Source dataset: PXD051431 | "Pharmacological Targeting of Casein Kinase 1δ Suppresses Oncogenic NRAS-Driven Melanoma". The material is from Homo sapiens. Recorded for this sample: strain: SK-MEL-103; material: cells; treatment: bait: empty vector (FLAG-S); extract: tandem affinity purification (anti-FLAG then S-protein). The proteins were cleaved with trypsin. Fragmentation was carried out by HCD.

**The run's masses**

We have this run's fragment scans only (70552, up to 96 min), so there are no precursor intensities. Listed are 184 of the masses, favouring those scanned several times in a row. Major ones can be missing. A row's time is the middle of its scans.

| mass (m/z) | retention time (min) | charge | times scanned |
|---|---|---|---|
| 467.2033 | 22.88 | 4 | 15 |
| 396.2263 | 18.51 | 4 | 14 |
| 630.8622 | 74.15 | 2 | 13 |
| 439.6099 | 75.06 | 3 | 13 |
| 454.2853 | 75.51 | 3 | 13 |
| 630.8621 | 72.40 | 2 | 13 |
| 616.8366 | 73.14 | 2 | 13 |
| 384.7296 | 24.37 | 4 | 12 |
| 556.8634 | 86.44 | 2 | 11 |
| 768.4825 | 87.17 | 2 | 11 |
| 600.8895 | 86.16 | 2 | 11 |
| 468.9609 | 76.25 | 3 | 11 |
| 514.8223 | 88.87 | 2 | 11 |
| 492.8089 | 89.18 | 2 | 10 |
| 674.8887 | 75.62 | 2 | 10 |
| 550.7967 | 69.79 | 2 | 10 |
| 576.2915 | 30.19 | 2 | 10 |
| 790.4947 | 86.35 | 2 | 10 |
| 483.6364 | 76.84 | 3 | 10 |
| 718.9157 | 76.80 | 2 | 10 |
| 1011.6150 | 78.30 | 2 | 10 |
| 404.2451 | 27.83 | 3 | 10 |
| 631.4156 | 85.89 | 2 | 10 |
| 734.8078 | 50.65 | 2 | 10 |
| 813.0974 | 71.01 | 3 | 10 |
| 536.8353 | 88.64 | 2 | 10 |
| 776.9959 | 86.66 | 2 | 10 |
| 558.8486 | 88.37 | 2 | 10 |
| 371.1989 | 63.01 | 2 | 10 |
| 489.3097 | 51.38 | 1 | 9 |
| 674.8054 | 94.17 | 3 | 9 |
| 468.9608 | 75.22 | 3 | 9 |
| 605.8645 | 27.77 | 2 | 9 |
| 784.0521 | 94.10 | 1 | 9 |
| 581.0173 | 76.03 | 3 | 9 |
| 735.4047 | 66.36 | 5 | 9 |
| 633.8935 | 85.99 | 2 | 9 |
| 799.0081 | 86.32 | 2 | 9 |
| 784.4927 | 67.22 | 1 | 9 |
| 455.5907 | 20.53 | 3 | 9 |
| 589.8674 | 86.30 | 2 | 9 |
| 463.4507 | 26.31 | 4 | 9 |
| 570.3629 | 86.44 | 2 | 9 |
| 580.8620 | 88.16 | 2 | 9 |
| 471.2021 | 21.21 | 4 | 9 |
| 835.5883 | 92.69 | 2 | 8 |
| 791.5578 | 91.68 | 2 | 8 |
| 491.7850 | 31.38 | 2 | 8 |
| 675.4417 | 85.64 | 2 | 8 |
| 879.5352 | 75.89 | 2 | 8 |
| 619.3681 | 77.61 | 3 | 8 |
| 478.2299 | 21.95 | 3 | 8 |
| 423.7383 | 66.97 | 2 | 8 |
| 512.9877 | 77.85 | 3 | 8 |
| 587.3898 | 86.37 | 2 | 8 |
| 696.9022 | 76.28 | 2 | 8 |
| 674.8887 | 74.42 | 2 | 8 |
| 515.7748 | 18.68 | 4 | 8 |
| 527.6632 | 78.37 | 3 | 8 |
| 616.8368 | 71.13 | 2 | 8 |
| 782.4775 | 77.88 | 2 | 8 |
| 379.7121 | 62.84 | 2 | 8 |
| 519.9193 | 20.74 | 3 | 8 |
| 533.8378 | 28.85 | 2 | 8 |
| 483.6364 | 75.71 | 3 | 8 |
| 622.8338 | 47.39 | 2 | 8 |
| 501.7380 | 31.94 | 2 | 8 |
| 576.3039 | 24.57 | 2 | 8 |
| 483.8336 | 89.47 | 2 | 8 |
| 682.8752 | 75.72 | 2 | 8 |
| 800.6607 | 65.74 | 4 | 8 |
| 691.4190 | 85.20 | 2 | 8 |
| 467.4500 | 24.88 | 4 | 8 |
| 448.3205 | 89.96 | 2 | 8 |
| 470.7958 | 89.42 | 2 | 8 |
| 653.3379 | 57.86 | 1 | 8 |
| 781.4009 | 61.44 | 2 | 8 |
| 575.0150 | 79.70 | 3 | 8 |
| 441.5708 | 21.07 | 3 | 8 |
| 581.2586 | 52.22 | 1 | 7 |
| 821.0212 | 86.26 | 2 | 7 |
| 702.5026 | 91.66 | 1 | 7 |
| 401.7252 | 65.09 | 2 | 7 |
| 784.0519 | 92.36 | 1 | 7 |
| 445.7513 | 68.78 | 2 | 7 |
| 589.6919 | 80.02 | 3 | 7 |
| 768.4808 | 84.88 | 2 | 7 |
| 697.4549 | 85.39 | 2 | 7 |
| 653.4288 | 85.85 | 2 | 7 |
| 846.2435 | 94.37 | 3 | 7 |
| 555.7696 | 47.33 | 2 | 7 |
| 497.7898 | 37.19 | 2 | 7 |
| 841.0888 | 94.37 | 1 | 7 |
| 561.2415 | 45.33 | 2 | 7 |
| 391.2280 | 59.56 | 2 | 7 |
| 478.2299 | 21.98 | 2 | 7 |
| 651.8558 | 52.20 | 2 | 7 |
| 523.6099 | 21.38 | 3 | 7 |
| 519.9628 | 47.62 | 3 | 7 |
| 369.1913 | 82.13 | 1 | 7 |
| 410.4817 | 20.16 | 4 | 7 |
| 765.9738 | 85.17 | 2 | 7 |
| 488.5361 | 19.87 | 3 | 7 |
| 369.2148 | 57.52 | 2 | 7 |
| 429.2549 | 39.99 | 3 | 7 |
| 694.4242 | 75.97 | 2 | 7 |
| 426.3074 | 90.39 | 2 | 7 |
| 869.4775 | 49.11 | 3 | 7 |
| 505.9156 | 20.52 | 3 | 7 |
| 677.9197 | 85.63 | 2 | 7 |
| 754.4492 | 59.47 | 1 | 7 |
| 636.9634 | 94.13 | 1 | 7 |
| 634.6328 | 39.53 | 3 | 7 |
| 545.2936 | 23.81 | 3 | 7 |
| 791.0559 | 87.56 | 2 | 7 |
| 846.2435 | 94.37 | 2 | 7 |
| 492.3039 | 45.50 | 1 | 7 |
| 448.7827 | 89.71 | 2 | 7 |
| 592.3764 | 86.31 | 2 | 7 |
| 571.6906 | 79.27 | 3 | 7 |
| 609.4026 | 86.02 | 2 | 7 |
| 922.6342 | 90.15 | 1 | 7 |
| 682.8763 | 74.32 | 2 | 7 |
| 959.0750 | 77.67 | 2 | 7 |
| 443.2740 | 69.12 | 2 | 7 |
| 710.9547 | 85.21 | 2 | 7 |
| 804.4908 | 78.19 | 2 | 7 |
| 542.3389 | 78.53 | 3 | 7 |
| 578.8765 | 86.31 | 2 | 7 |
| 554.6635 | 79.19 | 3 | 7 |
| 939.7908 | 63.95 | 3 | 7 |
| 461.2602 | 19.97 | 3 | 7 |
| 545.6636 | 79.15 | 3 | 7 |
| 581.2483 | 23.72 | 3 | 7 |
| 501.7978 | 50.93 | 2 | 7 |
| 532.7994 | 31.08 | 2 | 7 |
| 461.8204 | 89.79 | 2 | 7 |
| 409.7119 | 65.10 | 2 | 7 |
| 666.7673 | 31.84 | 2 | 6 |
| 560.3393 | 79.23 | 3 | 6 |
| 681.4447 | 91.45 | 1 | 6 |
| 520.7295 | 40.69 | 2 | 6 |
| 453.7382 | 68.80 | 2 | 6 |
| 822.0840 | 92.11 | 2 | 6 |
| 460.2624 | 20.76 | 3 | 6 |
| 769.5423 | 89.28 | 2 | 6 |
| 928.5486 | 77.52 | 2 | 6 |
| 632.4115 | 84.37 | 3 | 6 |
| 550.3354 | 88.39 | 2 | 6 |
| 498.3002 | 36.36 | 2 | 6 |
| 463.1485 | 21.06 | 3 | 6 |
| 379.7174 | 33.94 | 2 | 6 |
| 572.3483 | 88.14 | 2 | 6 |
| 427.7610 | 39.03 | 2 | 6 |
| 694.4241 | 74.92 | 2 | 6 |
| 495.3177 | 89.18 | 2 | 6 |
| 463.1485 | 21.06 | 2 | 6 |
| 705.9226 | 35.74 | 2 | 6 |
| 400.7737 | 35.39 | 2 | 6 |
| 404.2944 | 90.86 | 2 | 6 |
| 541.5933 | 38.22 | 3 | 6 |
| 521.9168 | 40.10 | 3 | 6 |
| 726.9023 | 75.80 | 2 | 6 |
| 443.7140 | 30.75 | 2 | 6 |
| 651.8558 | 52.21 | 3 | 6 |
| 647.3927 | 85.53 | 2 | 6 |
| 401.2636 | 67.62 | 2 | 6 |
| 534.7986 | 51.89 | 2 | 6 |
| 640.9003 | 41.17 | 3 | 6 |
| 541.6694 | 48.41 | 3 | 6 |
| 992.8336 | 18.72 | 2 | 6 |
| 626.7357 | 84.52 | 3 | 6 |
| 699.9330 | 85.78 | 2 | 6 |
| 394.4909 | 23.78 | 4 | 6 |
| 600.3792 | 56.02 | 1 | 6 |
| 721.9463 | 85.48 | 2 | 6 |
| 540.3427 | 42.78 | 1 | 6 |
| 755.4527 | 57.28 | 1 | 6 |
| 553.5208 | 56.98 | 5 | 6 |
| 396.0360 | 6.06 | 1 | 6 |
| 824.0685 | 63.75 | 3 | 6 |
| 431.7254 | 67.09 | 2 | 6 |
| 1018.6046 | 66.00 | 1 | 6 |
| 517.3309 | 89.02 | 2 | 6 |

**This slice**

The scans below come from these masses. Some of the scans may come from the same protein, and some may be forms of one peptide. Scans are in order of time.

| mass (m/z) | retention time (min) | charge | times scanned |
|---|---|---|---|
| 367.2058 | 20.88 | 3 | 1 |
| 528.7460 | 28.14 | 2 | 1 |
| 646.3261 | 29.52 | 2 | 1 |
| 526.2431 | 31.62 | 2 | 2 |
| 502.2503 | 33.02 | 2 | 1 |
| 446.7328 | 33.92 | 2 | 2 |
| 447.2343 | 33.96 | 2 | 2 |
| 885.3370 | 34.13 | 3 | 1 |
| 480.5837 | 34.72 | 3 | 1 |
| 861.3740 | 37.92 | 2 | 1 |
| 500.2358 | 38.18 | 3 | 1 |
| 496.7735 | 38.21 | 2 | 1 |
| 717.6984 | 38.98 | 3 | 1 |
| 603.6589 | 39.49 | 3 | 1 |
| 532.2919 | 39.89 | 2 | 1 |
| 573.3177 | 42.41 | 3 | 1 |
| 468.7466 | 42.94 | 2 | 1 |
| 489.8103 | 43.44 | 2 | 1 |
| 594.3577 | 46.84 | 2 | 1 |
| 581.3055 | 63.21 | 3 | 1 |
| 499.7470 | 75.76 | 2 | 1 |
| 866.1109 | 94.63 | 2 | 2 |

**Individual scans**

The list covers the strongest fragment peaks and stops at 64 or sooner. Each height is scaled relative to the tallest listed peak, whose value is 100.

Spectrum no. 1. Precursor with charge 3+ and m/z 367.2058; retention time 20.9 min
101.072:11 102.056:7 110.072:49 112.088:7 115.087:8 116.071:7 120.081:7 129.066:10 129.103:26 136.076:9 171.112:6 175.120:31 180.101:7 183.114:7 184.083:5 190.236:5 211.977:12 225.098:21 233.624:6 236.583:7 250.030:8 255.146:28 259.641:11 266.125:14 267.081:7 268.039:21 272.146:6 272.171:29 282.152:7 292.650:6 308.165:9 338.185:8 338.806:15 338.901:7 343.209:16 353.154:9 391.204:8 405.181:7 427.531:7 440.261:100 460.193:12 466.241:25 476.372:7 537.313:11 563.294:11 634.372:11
Sequences that fit:
1) LSHQPPPAPR (99%)
Protein: YLP motif-containing protein 1 (YLPM1, P49750)
Ions assigned: imm(Q) (101.07), imm(H) (110.07), imm(R-NH3) (112.09), y1 (175.12), b2-H2O (183.11), internal SH (225.10), b4++ (233.62), y2-NH3 (255.15), internal HQ (266.13), y2 (272.17), b5++ (282.15), b3 (338.19), y3 (343.21), internal SHQ (353.15), y4 (440.26), b4 (466.24), y5 (537.31), b5 (563.29), y6 (634.37)

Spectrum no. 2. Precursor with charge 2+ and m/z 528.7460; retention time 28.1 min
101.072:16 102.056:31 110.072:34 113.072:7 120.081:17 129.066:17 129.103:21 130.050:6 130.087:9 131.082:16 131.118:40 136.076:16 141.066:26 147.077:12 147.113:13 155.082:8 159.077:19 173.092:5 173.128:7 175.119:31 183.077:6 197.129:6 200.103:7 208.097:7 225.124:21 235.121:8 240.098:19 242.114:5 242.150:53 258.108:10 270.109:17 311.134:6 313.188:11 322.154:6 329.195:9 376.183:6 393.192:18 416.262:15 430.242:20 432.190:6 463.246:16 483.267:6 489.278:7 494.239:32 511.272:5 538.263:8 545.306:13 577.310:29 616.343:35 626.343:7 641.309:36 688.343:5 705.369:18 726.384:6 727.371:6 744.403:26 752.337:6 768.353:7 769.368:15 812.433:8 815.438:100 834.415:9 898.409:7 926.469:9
Sequences that fit:
1) GTEQFTAM[Oxidation]R (99%)
Protein: Ras-related protein Rap-1A (RAP1A, P62834) (or a close relative)
Ions assigned: imm(Q) (101.07), imm(E) (102.06), imm(F) (120.08), a2 (131.08), b2-H2O (141.07), b2 (159.08), y1 (175.12), b3-H2O (270.11), y2 (322.15), y3-CH4SO (329.20), y6-H2O++ (376.18), y3 (393.19), y4-CH4SO (430.24), y4 (494.24), y5-CH4SO (577.31), y5 (641.31), y6-CH4SO (705.37), y6-NH3 (752.34), y6 (769.37), y7-CH4SO (834.42), y7 (898.41)

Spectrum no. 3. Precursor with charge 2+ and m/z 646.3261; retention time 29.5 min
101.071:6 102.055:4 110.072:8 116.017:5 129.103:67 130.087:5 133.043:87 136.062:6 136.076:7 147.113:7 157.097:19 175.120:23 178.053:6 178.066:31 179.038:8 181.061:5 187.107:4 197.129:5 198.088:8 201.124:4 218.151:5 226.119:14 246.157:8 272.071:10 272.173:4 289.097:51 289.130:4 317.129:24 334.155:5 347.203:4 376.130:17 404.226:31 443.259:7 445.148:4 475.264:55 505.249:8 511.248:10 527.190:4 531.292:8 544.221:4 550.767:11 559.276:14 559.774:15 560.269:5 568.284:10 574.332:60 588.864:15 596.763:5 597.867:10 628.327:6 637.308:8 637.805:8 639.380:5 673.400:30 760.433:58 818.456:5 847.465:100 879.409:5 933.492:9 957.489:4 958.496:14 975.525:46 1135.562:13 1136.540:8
Sequences that fit:
1) GVC[Carbamidomethyl]QSSVVAGTAR (99%)
Protein: Neurogenic locus notch homolog protein 3 (NOTCH3, Q9UM47)
Ions assigned: imm(Q) (101.07), a2 (129.10), imm(C(cam)) (133.04), b2 (157.10), y1 (175.12), internal SV (187.11), y2 (246.16), internal C[Carbamidomethyl]Q (289.10), a3 (289.13), b3 (317.13), y3 (347.20), internal C[Carbamidomethyl]QS (376.13), y4 (404.23), y5 (475.26), y11-H2O++ (559.28), y11-H2O++ iso1 (559.77), y11++ (568.28), y6 (574.33), y7 (673.40), y8 (760.43), y9 (847.47), y10-NH3 (958.50), y10 (975.53), y11 (1135.56)

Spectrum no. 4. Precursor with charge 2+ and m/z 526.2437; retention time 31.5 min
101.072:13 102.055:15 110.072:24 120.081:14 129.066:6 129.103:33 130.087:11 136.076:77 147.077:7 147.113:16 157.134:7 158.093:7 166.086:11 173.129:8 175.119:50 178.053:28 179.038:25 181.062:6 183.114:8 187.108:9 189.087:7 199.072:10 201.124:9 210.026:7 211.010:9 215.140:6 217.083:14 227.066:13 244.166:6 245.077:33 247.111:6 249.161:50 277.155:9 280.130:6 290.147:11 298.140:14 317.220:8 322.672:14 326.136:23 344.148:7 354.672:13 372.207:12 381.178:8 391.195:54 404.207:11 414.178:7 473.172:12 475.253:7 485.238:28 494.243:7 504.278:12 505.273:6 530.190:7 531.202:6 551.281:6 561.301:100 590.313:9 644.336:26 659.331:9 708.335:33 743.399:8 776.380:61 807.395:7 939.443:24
Sequences that fit:
1) EDVM[Oxidation]GITDR (99%)
Protein: E3 ubiquitin-protein ligase TRIM4 (TRIM4, Q9C037)
Ions assigned: a1 (102.06), y1-NH3 (158.09), y1 (175.12), a2 (217.08), b2-H2O (227.07), b2 (245.08), y2 (290.15), y6-CH4SO++ (322.67), b3-H2O (326.14), b3 (344.15), y6++ (354.67), y7-CH4SO++ (372.21), y3 (391.20), y7++ (404.21), b4-H2O (473.17), prec-CH4SO++ (494.24), y4 (504.28), b5-H2O (530.19), y5 (561.30), y6-CH4SO (644.34), y6 (708.34)

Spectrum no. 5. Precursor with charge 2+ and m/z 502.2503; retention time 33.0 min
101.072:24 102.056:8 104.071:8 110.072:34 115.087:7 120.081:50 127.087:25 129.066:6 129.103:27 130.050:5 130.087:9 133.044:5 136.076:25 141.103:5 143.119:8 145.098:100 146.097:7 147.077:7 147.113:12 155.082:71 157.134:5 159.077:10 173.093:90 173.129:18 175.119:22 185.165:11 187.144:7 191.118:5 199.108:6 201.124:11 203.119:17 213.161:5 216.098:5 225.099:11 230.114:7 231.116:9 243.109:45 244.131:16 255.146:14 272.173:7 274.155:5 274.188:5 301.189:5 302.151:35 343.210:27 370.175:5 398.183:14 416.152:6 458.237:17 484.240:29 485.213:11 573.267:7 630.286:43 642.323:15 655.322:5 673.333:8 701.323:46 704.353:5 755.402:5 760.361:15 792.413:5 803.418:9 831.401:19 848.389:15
Sequences that fit:
1) TAASGIPYHS (70%)
Protein: Spectrin beta chain, non-erythrocytic 1 (SPTBN1, Q01082), if the peptide is right
Ions assigned: imm(H) (110.07), imm(Y) (136.08), a2 (145.10), b2-H2O (155.08), internal AS (159.08), b2 (173.09), internal ASG (216.10), y2-H2O (225.10), internal AAS (230.11), y2 (243.11), b3 (244.13), b5-H2O (370.18), internal PYH (398.18), y4-H2O (485.21), y6-H2O (655.32), y6 (673.33), y7 (760.36), y8 (831.40)

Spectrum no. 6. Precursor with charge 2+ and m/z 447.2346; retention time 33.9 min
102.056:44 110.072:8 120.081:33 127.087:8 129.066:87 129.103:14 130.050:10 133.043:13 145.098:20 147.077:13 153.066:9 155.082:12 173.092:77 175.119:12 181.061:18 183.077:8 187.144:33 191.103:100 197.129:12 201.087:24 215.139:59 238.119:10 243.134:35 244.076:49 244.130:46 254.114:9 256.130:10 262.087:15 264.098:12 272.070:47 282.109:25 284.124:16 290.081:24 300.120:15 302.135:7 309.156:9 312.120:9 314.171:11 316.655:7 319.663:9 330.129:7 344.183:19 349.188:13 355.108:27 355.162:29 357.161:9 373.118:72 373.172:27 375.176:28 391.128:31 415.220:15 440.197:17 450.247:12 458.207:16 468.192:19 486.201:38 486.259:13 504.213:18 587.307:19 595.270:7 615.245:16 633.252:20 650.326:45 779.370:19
Sequences that fit:
1) LEAEKM[Oxidation]R with an M+1 precursor (65%)
Ions assigned: imm(E) (102.06), y1 (175.12), a2 (215.14), b2 (243.13), b3 (314.17), y3 (450.25), y5 (650.33), y6 (779.37)

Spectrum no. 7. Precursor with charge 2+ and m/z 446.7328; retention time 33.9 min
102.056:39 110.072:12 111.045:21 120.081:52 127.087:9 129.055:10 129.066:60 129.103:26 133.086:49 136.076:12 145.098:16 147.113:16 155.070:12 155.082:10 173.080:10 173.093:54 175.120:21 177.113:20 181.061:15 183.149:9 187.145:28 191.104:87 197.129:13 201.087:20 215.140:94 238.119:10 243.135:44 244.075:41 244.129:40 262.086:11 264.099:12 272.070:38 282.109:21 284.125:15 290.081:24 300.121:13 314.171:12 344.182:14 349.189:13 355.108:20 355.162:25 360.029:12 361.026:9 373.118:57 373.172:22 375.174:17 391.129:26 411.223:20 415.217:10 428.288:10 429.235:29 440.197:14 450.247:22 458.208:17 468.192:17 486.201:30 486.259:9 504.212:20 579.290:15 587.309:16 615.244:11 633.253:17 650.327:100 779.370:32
Sequences that fit:
1) LEAEKM[Oxidation]R (70%)
Ions assigned: imm(E) (102.06), y1 (175.12), a2 (215.14), b2 (243.14), b3 (314.17), y3 (450.25), y4 (579.29), y5 (650.33), y6 (779.37)

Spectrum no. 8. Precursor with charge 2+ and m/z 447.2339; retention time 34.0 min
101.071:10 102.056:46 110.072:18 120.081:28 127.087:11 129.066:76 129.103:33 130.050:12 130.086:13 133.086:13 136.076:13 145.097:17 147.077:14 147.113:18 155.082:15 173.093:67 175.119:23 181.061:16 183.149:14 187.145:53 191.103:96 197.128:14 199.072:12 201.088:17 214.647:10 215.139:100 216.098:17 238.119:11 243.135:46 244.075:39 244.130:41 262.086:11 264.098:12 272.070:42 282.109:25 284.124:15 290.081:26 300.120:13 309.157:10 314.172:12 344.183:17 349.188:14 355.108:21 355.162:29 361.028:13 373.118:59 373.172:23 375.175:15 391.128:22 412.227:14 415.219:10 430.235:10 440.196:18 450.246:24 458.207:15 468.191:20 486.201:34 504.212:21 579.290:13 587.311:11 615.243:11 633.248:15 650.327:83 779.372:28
Sequences that fit:
1) LEAEKM[Oxidation]R with an M+1 precursor (60%)
2) ELAERM[Oxidation]K with an M+1 precursor (15%)
Ions assigned (first sequence): imm(E) (102.06), y1 (175.12), a2 (215.14), b2 (243.14), b3 (314.17), y3 (450.25), y4 (579.29), y5 (650.33), y6 (779.37)

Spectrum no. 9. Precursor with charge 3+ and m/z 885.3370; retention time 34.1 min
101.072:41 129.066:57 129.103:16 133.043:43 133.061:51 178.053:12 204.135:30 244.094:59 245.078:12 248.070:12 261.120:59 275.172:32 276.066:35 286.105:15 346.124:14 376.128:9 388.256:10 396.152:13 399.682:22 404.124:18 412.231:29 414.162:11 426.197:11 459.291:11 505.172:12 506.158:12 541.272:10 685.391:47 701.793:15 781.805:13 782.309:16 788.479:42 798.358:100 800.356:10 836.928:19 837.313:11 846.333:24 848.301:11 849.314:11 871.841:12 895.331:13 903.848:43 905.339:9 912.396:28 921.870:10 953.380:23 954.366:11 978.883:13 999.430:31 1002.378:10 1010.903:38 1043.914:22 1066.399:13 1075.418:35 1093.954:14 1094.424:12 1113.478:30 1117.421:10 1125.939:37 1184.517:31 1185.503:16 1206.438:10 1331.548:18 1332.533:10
Sequences that fit:
1) GADC[Carbamidomethyl]TEDVDEC[Carbamidomethyl]AM[Oxidation]ANSNPC[Carbamidomethyl]EHAGK (99%)
Protein: Neurogenic locus notch homolog protein 2 (NOTCH2, Q04721)
Ions assigned: a2 (101.07), b2 (129.07), y1-H2O (129.10), imm(C(cam)) (133.04), y2 (204.14), b3 (244.09), internal ED (245.08), internal DC[Carbamidomethyl]-CO (248.07), y3 (275.17), internal DC[Carbamidomethyl] (276.07), internal TED (346.12), a4 (376.13), y7++ (399.68), b4 (404.12), y4 (412.23), b5 (505.17), internal DC[Carbamidomethyl]TE (506.16), y5 (541.27), y13++ (701.79), y14++ (781.81), y14++ iso1 (782.31), y7 (798.36), y15++ (846.33), b8 (848.30), y16-NH3++ (895.33), y16++ (903.85), y8 (912.40), y17++ (953.38), y9 (999.43), y18-NH3++ (1002.38), y18++ (1010.90), y19-H2O++ (1066.40), y19++ (1075.42), y10 (1113.48), y20-NH3++ (1117.42), y20++ (1125.94), y11 (1184.52), y12 (1331.55)

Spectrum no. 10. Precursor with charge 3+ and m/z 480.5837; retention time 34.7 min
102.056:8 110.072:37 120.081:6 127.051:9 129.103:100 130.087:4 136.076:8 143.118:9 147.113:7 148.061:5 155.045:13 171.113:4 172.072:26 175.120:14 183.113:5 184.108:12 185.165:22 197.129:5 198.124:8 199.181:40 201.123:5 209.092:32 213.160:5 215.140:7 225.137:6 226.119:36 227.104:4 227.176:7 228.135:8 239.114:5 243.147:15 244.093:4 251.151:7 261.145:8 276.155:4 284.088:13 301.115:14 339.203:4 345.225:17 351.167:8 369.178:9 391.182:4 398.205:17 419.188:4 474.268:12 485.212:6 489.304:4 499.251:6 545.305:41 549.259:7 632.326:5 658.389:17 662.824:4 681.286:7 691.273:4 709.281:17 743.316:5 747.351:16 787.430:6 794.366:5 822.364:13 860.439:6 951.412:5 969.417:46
Sequences that fit:
1) LLNKFTENDSEK with an M+2 precursor (90%)
Protein: Beta-catenin-like protein 1 (CTNNBL1, Q8WYA6)
Ions assigned: imm(E) (102.06), imm(F) (120.08), y1-H2O (129.10), y1-NH3 (130.09), y1 (147.11), a2 (199.18), b2 (227.18), y2 (276.16), y8++ (485.21), y9++ (549.26), y11++ (662.82), y8-H2O (951.41), y8 (969.42)

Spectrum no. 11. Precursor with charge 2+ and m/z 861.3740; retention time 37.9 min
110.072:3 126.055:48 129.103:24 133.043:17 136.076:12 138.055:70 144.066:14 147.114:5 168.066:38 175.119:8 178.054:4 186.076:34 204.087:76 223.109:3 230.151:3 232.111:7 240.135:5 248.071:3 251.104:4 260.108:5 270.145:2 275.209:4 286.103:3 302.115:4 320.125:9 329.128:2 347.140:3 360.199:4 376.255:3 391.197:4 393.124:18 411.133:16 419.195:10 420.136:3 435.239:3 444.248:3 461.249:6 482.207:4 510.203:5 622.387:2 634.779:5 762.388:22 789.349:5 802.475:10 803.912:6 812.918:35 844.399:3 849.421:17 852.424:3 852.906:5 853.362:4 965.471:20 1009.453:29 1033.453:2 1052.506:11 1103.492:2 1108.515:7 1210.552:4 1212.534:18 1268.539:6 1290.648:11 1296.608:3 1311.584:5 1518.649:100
Sequences that fit:
1) YSC[Carbamidomethyl]VC[Carbamidomethyl]SPGFTGQR, carrying O-linked sugar of composition HexNAc1 (+203.079 Da) at an undetermined site (90%)
Protein: Neurogenic locus notch homolog protein 2 (NOTCH2, Q04721)
Ions assigned: imm(C(cam)) (133.04), imm(Y) (136.08), HexNAc fragment oxonium (138.06), HexNAc fragment oxonium (144.07), HexNAc-2H2O oxonium (168.07), y1 (175.12), HexNAc-H2O oxonium (186.08), HexNAc oxonium (204.09), a2 (223.11), internal C[Carbamidomethyl]V-CO (232.11), internal SC[Carbamidomethyl] (248.07), b2 (251.10), internal C[Carbamidomethyl]V (260.11), internal SC[Carbamidomethyl]V-H2O (329.13), internal SC[Carbamidomethyl]V (347.14), y3 (360.20), b3-H2O (393.12), b3 (411.13), internal C[Carbamidomethyl]VC[Carbamidomethyl] (420.14), y4 (461.25), a4 (482.21), b4 (510.20), y11++ (634.78), y7 (762.39), y8 (849.42), y9 (1009.45), y10 (1108.52), y11 (1268.54), Y0 (1518.65)

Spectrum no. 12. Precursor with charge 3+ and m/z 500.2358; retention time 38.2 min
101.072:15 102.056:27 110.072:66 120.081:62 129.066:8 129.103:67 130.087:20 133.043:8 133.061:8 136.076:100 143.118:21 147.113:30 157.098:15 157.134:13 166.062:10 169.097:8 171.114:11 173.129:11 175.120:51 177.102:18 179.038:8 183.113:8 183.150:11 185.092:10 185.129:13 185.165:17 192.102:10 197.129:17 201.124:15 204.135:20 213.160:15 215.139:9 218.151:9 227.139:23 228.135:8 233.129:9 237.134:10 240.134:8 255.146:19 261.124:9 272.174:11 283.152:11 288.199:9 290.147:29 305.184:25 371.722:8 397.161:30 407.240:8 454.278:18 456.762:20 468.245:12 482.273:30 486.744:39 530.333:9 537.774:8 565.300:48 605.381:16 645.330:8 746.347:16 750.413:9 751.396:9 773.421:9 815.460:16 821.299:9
Sequences that fit:
1) YTC[Carbamidomethyl]HC[Carbamidomethyl]VLPYTGK (99%)
Protein: Neurogenic locus notch homolog protein 2 (NOTCH2, Q04721)
Ions assigned: imm(H) (110.07), y1-H2O (129.10), y1-NH3 (130.09), imm(C(cam)) (133.04), imm(Y) (136.08), y1 (147.11), y2 (204.14), y5++ (283.15), y3 (305.18), a3 (397.16), y4 (468.25), y9++ (537.77), y5 (565.30), b6 (821.30)

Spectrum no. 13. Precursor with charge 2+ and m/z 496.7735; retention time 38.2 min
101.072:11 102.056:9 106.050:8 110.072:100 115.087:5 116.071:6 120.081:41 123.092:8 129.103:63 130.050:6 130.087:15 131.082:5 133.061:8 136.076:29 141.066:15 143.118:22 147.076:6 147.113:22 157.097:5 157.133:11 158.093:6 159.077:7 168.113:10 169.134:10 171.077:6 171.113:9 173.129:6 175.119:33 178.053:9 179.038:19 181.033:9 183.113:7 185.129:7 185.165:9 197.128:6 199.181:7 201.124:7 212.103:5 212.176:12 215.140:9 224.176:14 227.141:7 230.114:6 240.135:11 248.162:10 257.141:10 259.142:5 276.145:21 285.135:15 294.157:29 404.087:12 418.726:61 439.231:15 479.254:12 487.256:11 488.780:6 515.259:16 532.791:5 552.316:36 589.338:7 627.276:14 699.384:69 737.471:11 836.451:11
Sequences that fit:
1) GVHFIYTR (98%)
Protein: Heterogeneous nuclear ribonucleoprotein F (HNRNPF, P52597)
Ions assigned: imm(H) (110.07), imm(F) (120.08), a2 (129.10), imm(Y) (136.08), b2 (157.10), y1-NH3 (158.09), y1 (175.12), internal HF-CO (257.14), y2-NH3 (259.14), b3-H2O (276.15), internal HF (285.14), b3 (294.16), y6++ (418.73), y3 (439.23), y4 (552.32), y5 (699.38), y6 (836.45)

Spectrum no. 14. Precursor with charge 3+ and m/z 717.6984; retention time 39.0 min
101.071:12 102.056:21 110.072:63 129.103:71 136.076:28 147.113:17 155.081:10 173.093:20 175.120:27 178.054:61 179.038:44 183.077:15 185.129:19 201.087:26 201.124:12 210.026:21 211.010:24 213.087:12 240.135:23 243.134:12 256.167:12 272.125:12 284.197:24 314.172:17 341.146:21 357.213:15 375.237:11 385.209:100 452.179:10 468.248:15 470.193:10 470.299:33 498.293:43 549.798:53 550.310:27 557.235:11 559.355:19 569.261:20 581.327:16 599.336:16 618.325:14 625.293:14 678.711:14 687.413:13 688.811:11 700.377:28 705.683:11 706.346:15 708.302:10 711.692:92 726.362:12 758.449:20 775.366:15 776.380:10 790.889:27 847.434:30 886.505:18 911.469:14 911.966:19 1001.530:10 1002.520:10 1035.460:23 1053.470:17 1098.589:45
Sequences that fit:
1) EAEKLESEHPDQAQAILSR (99%)
Protein: Spectrin beta chain, non-erythrocytic 1 (SPTBN1, Q01082)
Ions assigned: imm(Q) (101.07), a1 (102.06), imm(H) (110.07), a2 (173.09), y1 (175.12), b2-H2O (183.08), internal AI (185.13), b2 (201.09), internal LS (201.12), internal PD (213.09), internal LE (243.13), internal PDQ (341.15), y3 (375.24), y4-H2O (470.30), y10++ (549.80), y5 (559.36), y11++ (618.33), y6 (687.41), b12-NH3++ (688.81), prec-H2O+++ (711.69), y13++ (726.36), y7 (758.45), y14++ (790.89), y15++ (847.43), y8 (886.51), y16++ (911.47), y16++ iso1 (911.97), y9 (1001.53), y18-H2O++ (1002.52), b9-H2O (1035.46), b9 (1053.47), y10 (1098.59)

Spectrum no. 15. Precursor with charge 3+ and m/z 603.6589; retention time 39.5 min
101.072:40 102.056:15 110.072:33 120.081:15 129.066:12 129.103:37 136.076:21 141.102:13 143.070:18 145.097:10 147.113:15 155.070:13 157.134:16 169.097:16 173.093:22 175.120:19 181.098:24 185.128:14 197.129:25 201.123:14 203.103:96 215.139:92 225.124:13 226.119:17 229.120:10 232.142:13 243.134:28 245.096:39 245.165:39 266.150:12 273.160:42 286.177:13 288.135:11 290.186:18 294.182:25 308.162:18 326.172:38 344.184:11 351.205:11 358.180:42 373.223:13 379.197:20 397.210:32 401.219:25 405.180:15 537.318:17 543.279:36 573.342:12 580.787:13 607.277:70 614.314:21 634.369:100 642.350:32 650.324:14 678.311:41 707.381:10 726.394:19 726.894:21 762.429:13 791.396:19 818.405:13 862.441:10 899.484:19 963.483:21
Against scan 1, the neutral mass is about 709.36 Da heavier. Shared peaks include that scan's y1, y5 and y6.
Sequences that fit:
1) M[Oxidation]PLPAPSLSHQPPPAPR (99%)
Protein: YLP motif-containing protein 1 (YLPM1, P49750)
Ions assigned: imm(Q) (101.07), imm(H) (110.07), y1 (175.12), b2-CH4SO (181.10), b2 (245.10), internal PAP (266.15), b3-CH4SO (294.18), b3 (358.18), y5 (537.32), y6 (634.37), y12++ (642.35), internal PSLSHQ (650.32), y14++ (726.39), y14++ iso1 (726.89), y7 (762.43), y8 (899.48)

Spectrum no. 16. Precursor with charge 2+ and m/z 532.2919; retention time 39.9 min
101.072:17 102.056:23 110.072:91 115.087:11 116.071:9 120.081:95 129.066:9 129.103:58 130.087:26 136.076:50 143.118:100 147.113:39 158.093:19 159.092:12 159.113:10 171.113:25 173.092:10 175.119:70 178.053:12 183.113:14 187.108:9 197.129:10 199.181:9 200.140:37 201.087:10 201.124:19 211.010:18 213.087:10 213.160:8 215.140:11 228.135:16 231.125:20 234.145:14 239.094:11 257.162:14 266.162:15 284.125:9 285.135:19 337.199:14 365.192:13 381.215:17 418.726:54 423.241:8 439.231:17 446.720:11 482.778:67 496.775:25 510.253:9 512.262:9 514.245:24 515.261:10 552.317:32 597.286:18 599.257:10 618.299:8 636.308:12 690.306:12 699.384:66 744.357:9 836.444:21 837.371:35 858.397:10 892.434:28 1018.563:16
Against scan 13, this peptide measures about 71.04 Da heavier. The peaks in common include that scan's y1, y3, y4, y5, y6 and y6++. Moved by the same mass: that scan's b2 to 228.14 (b3 here), b3 to 365.19 (b4 here).
Sequences that fit:
1) AGVHFIYTR (99%)
Protein: Heterogeneous nuclear ribonucleoprotein F (HNRNPF, P52597)
Ions assigned: a2 (101.07), imm(H) (110.07), imm(F) (120.08), b2 (129.07), imm(Y) (136.08), y1-NH3 (158.09), y1 (175.12), a3 (200.14), b3 (228.14), internal HF (285.14), a4 (337.20), b4 (365.19), y6++ (418.73), y3 (439.23), y8++ (496.78), b5 (512.26), y4 (552.32), y5 (699.38), y6 (836.44)

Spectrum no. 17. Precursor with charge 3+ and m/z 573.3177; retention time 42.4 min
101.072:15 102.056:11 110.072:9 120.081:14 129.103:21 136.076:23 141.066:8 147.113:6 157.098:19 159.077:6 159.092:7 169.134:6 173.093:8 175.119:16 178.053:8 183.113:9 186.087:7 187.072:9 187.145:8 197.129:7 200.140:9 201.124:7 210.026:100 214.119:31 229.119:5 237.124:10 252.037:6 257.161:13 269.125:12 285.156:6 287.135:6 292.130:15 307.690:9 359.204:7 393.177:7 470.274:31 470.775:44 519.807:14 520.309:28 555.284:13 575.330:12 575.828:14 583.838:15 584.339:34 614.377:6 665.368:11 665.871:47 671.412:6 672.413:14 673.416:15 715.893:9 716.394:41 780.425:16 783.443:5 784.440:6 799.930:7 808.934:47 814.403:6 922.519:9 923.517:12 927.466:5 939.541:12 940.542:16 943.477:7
Sequences that fit: no peptide assigned
A peptide near this m/z would explain some peaks: VGGATYQVPVEVRPSR/3 at m/z 572.31, with b2 (157.10), y1 (175.12), b3 (214.12), b4 (285.16), y3 (359.20), y5 (614.38), y8 (939.54)

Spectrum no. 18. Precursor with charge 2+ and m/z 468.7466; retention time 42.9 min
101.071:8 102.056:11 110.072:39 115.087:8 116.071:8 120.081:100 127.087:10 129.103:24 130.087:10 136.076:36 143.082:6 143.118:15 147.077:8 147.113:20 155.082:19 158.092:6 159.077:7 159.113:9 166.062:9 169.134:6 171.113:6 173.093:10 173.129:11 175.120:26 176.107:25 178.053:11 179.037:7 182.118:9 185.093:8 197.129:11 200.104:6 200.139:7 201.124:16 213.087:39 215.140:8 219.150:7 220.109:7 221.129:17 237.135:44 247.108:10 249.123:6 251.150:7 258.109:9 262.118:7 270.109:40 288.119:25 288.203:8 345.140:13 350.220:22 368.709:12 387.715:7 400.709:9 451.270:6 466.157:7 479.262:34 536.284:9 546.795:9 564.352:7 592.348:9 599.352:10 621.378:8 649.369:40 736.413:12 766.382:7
Sequences that fit:
1) VHIEIGPDG (99%)
Protein: Heterogeneous nuclear ribonucleoprotein F (HNRNPF, P52597) (or a close relative)
Ions assigned: imm(E) (102.06), imm(H) (110.07), b2 (237.14), y3-H2O (270.11), y3 (288.12), y4 (345.14), b3 (350.22), a4 (451.27), b4 (479.26), a5 (564.35), b5 (592.35), a6 (621.38), b6 (649.37)

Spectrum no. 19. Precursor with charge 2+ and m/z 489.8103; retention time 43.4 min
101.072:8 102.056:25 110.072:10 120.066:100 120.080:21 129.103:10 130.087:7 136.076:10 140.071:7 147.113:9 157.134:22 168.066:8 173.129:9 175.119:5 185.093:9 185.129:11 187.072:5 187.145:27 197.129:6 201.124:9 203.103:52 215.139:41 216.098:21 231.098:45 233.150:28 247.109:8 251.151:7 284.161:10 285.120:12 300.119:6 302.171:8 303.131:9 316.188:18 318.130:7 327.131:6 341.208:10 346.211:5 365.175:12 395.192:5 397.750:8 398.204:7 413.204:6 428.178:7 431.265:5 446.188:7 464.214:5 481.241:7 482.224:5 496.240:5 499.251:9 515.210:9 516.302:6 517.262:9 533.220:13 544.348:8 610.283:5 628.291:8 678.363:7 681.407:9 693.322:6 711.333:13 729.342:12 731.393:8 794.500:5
Sequences that fit:
1) AILHLGNLK (75%)
Protein: Unconventional myosin-Id (MYO1D, O94832), if the peptide is right
Ions assigned: imm(H) (110.07), y1-H2O (129.10), y1-NH3 (130.09), y1 (147.11), a2 (157.13), b2 (185.13), y6++ (341.21), y7++ (397.75), y4 (431.27), y5 (544.35), y6 (681.41), y7 (794.50)

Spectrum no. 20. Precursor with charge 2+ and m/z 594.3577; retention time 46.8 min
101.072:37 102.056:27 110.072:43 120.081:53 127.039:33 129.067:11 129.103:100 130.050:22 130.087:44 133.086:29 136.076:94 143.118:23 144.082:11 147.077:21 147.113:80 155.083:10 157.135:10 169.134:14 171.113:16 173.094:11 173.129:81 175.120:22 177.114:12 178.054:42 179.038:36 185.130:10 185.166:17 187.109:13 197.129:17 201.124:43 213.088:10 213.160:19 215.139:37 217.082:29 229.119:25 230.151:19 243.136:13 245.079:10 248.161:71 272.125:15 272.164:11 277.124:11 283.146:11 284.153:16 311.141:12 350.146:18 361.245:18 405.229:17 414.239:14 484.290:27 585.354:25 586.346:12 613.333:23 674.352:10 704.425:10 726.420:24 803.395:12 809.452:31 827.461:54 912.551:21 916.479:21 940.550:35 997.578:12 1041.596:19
Sequences that fit:
1) RVLDELTLTK (99%)
Protein: Keratin, type I cytoskeletal 10 (KRT10, P13645) (or a close relative), a common contaminant
Ions assigned: imm(E) (102.06), y1-H2O (129.10), y1-NH3 (130.09), y1 (147.11), y2-H2O (230.15), y2 (248.16), y3 (361.25), b7-H2O++ (405.23), b7++ (414.24), b4 (484.29), prec-H2O++ (585.35), b5 (613.33), y6 (704.43), b6 (726.42), b7-H2O (809.45), b7 (827.46), a8 (912.55), b8 (940.55), b9 (1041.60)

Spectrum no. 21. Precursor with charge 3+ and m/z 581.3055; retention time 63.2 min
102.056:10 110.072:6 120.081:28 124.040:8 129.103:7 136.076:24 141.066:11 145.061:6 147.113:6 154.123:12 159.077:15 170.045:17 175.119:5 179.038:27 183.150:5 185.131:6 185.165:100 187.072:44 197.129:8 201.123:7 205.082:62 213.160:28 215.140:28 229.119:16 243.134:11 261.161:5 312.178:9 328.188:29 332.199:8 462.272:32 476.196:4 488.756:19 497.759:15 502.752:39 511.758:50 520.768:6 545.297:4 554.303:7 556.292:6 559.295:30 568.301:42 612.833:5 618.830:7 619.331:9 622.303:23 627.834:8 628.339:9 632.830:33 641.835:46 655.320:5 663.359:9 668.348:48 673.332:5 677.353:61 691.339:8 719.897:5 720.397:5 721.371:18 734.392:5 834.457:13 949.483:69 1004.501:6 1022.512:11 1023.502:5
Sequences that fit:
1) ELYERPPHLFAIADA (99%)
Protein: Unconventional myosin-Id (MYO1D, O94832)
Ions assigned: a1 (102.06), imm(H) (110.07), imm(F) (120.08), imm(Y) (136.08), internal AI (185.13), y2-H2O (187.07), y2 (205.08), a2 (215.14), b2 (243.13), internal LF (261.16), internal LFA (332.20), b8-H2O++ (502.75), b8++ (511.76), b9-H2O++ (559.30), b9++ (568.30), b10-H2O++ (632.83), b10++ (641.84), internal PPHLFA (663.36), b11-H2O++ (668.35), b5-H2O (673.33), b11++ (677.35), b5 (691.34), y7 (720.40), b8-H2O (1004.50), b8 (1022.51)

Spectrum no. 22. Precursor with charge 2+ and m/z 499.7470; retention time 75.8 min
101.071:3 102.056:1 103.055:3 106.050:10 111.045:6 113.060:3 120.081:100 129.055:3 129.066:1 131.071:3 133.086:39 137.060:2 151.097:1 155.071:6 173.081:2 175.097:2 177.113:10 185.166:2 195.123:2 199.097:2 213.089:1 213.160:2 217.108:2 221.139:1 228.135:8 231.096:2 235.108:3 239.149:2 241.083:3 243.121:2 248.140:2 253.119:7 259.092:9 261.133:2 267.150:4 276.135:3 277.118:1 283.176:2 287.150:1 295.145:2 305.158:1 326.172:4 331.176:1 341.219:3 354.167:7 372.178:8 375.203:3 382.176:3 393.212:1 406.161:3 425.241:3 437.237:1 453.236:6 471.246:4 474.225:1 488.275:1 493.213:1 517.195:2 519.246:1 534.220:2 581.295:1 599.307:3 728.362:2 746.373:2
Sequences that fit:
1) EEIVQFFS (99%)
Protein: Heterogeneous nuclear ribonucleoprotein F (HNRNPF, P52597) (or a close relative)
Ions assigned: imm(Q) (101.07), a1 (102.06), y1 (106.05), imm(F) (120.08), internal IV-CO (185.17), internal IV (213.16), internal VQ (228.14), a2 (231.10), y2-H2O (235.11), b2-H2O (241.08), internal QF-CO (248.14), y2 (253.12), b2 (259.09), internal FF-CO (267.15), internal QF (276.14), internal FF (295.15), internal IVQ (341.22), b3-H2O (354.17), b3 (372.18), internal VQF (375.20), y3-H2O (382.18), b4-H2O (453.24), b4 (471.25), b5-H2O (581.30), b5 (599.31), b6-H2O (728.36), b6 (746.37)

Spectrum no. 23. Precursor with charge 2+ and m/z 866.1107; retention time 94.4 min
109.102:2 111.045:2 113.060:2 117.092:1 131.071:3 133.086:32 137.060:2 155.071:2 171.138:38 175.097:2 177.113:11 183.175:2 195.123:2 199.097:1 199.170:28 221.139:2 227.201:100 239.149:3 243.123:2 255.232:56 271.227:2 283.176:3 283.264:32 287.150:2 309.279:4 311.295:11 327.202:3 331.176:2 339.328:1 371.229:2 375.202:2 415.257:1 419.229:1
Sequences that fit: no reliable match

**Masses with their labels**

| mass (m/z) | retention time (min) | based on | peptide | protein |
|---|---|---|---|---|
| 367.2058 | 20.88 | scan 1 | LSHQPPPAPR | YLPM1 |
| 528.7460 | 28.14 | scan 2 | GTEQFTAM[Oxidation]R | RAP1A (or a close relative) |
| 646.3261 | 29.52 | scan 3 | GVC[Carbamidomethyl]QSSVVAGTAR | NOTCH3 |
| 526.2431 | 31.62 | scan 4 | EDVM[Oxidation]GITDR | TRIM4 |
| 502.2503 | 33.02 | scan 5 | TAASGIPYHS (uncertain) | SPTBN1, if the peptide is right |
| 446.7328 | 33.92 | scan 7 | LEAEKM[Oxidation]R (uncertain) | - |
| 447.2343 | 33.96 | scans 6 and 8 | LEAEKM[Oxidation]R with an M+1 precursor (uncertain) | - |
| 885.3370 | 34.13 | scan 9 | GADC[Carbamidomethyl]TEDVDEC[Carbamidomethyl]AM[Oxidation]ANSNPC[Carbamidomethyl]EHAGK | NOTCH2 |
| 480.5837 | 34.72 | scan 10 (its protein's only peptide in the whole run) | LLNKFTENDSEK with an M+2 precursor | CTNNBL1 (rests on one peptide) |
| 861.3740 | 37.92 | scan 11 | YSC[Carbamidomethyl]VC[Carbamidomethyl]SPGFTGQR plus O-linked sugar of composition HexNAc1 (+203.079 Da), site not determined | NOTCH2 |
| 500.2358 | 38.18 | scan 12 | YTC[Carbamidomethyl]HC[Carbamidomethyl]VLPYTGK | NOTCH2 |
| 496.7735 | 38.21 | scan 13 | GVHFIYTR | HNRNPF |
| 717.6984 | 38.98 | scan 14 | EAEKLESEHPDQAQAILSR | SPTBN1 |
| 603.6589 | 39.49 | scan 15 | M[Oxidation]PLPAPSLSHQPPPAPR | YLPM1 |
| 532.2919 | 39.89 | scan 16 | AGVHFIYTR | HNRNPF |
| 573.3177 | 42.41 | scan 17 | unlabelled | - |
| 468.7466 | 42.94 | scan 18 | VHIEIGPDG | HNRNPF (or a close relative) |
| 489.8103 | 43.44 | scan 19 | AILHLGNLK (uncertain) | MYO1D, if the peptide is right |
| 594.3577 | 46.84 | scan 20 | RVLDELTLTK | KRT10 (or a close relative), a contaminant |
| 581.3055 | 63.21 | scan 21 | ELYERPPHLFAIADA | MYO1D |
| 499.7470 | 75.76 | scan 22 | EEIVQFFS | HNRNPF (or a close relative) |
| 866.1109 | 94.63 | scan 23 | unlabelled | - |

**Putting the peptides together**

- Scans 1 and 15: 2 peptides of YLP motif-containing protein 1 (YLPM1, P49750). These scans cover residues 1793-1809 of its 2146 residues.
- Scans 9, 11 and 12: 3 peptides of Neurogenic locus notch homolog protein 2 (NOTCH2, Q04721). These scans cover residues 409-432, 666-678 and 817-828 of its 2471 residues.
- Scans 13, 16, 18 and 22: 4 peptides of Heterogeneous nuclear ribonucleoprotein F (HNRNPF, P52597). These scans cover residues 41-49, 125-132 and 317-325 of its 415 residues. 2 of the peptides could also come from a close relative.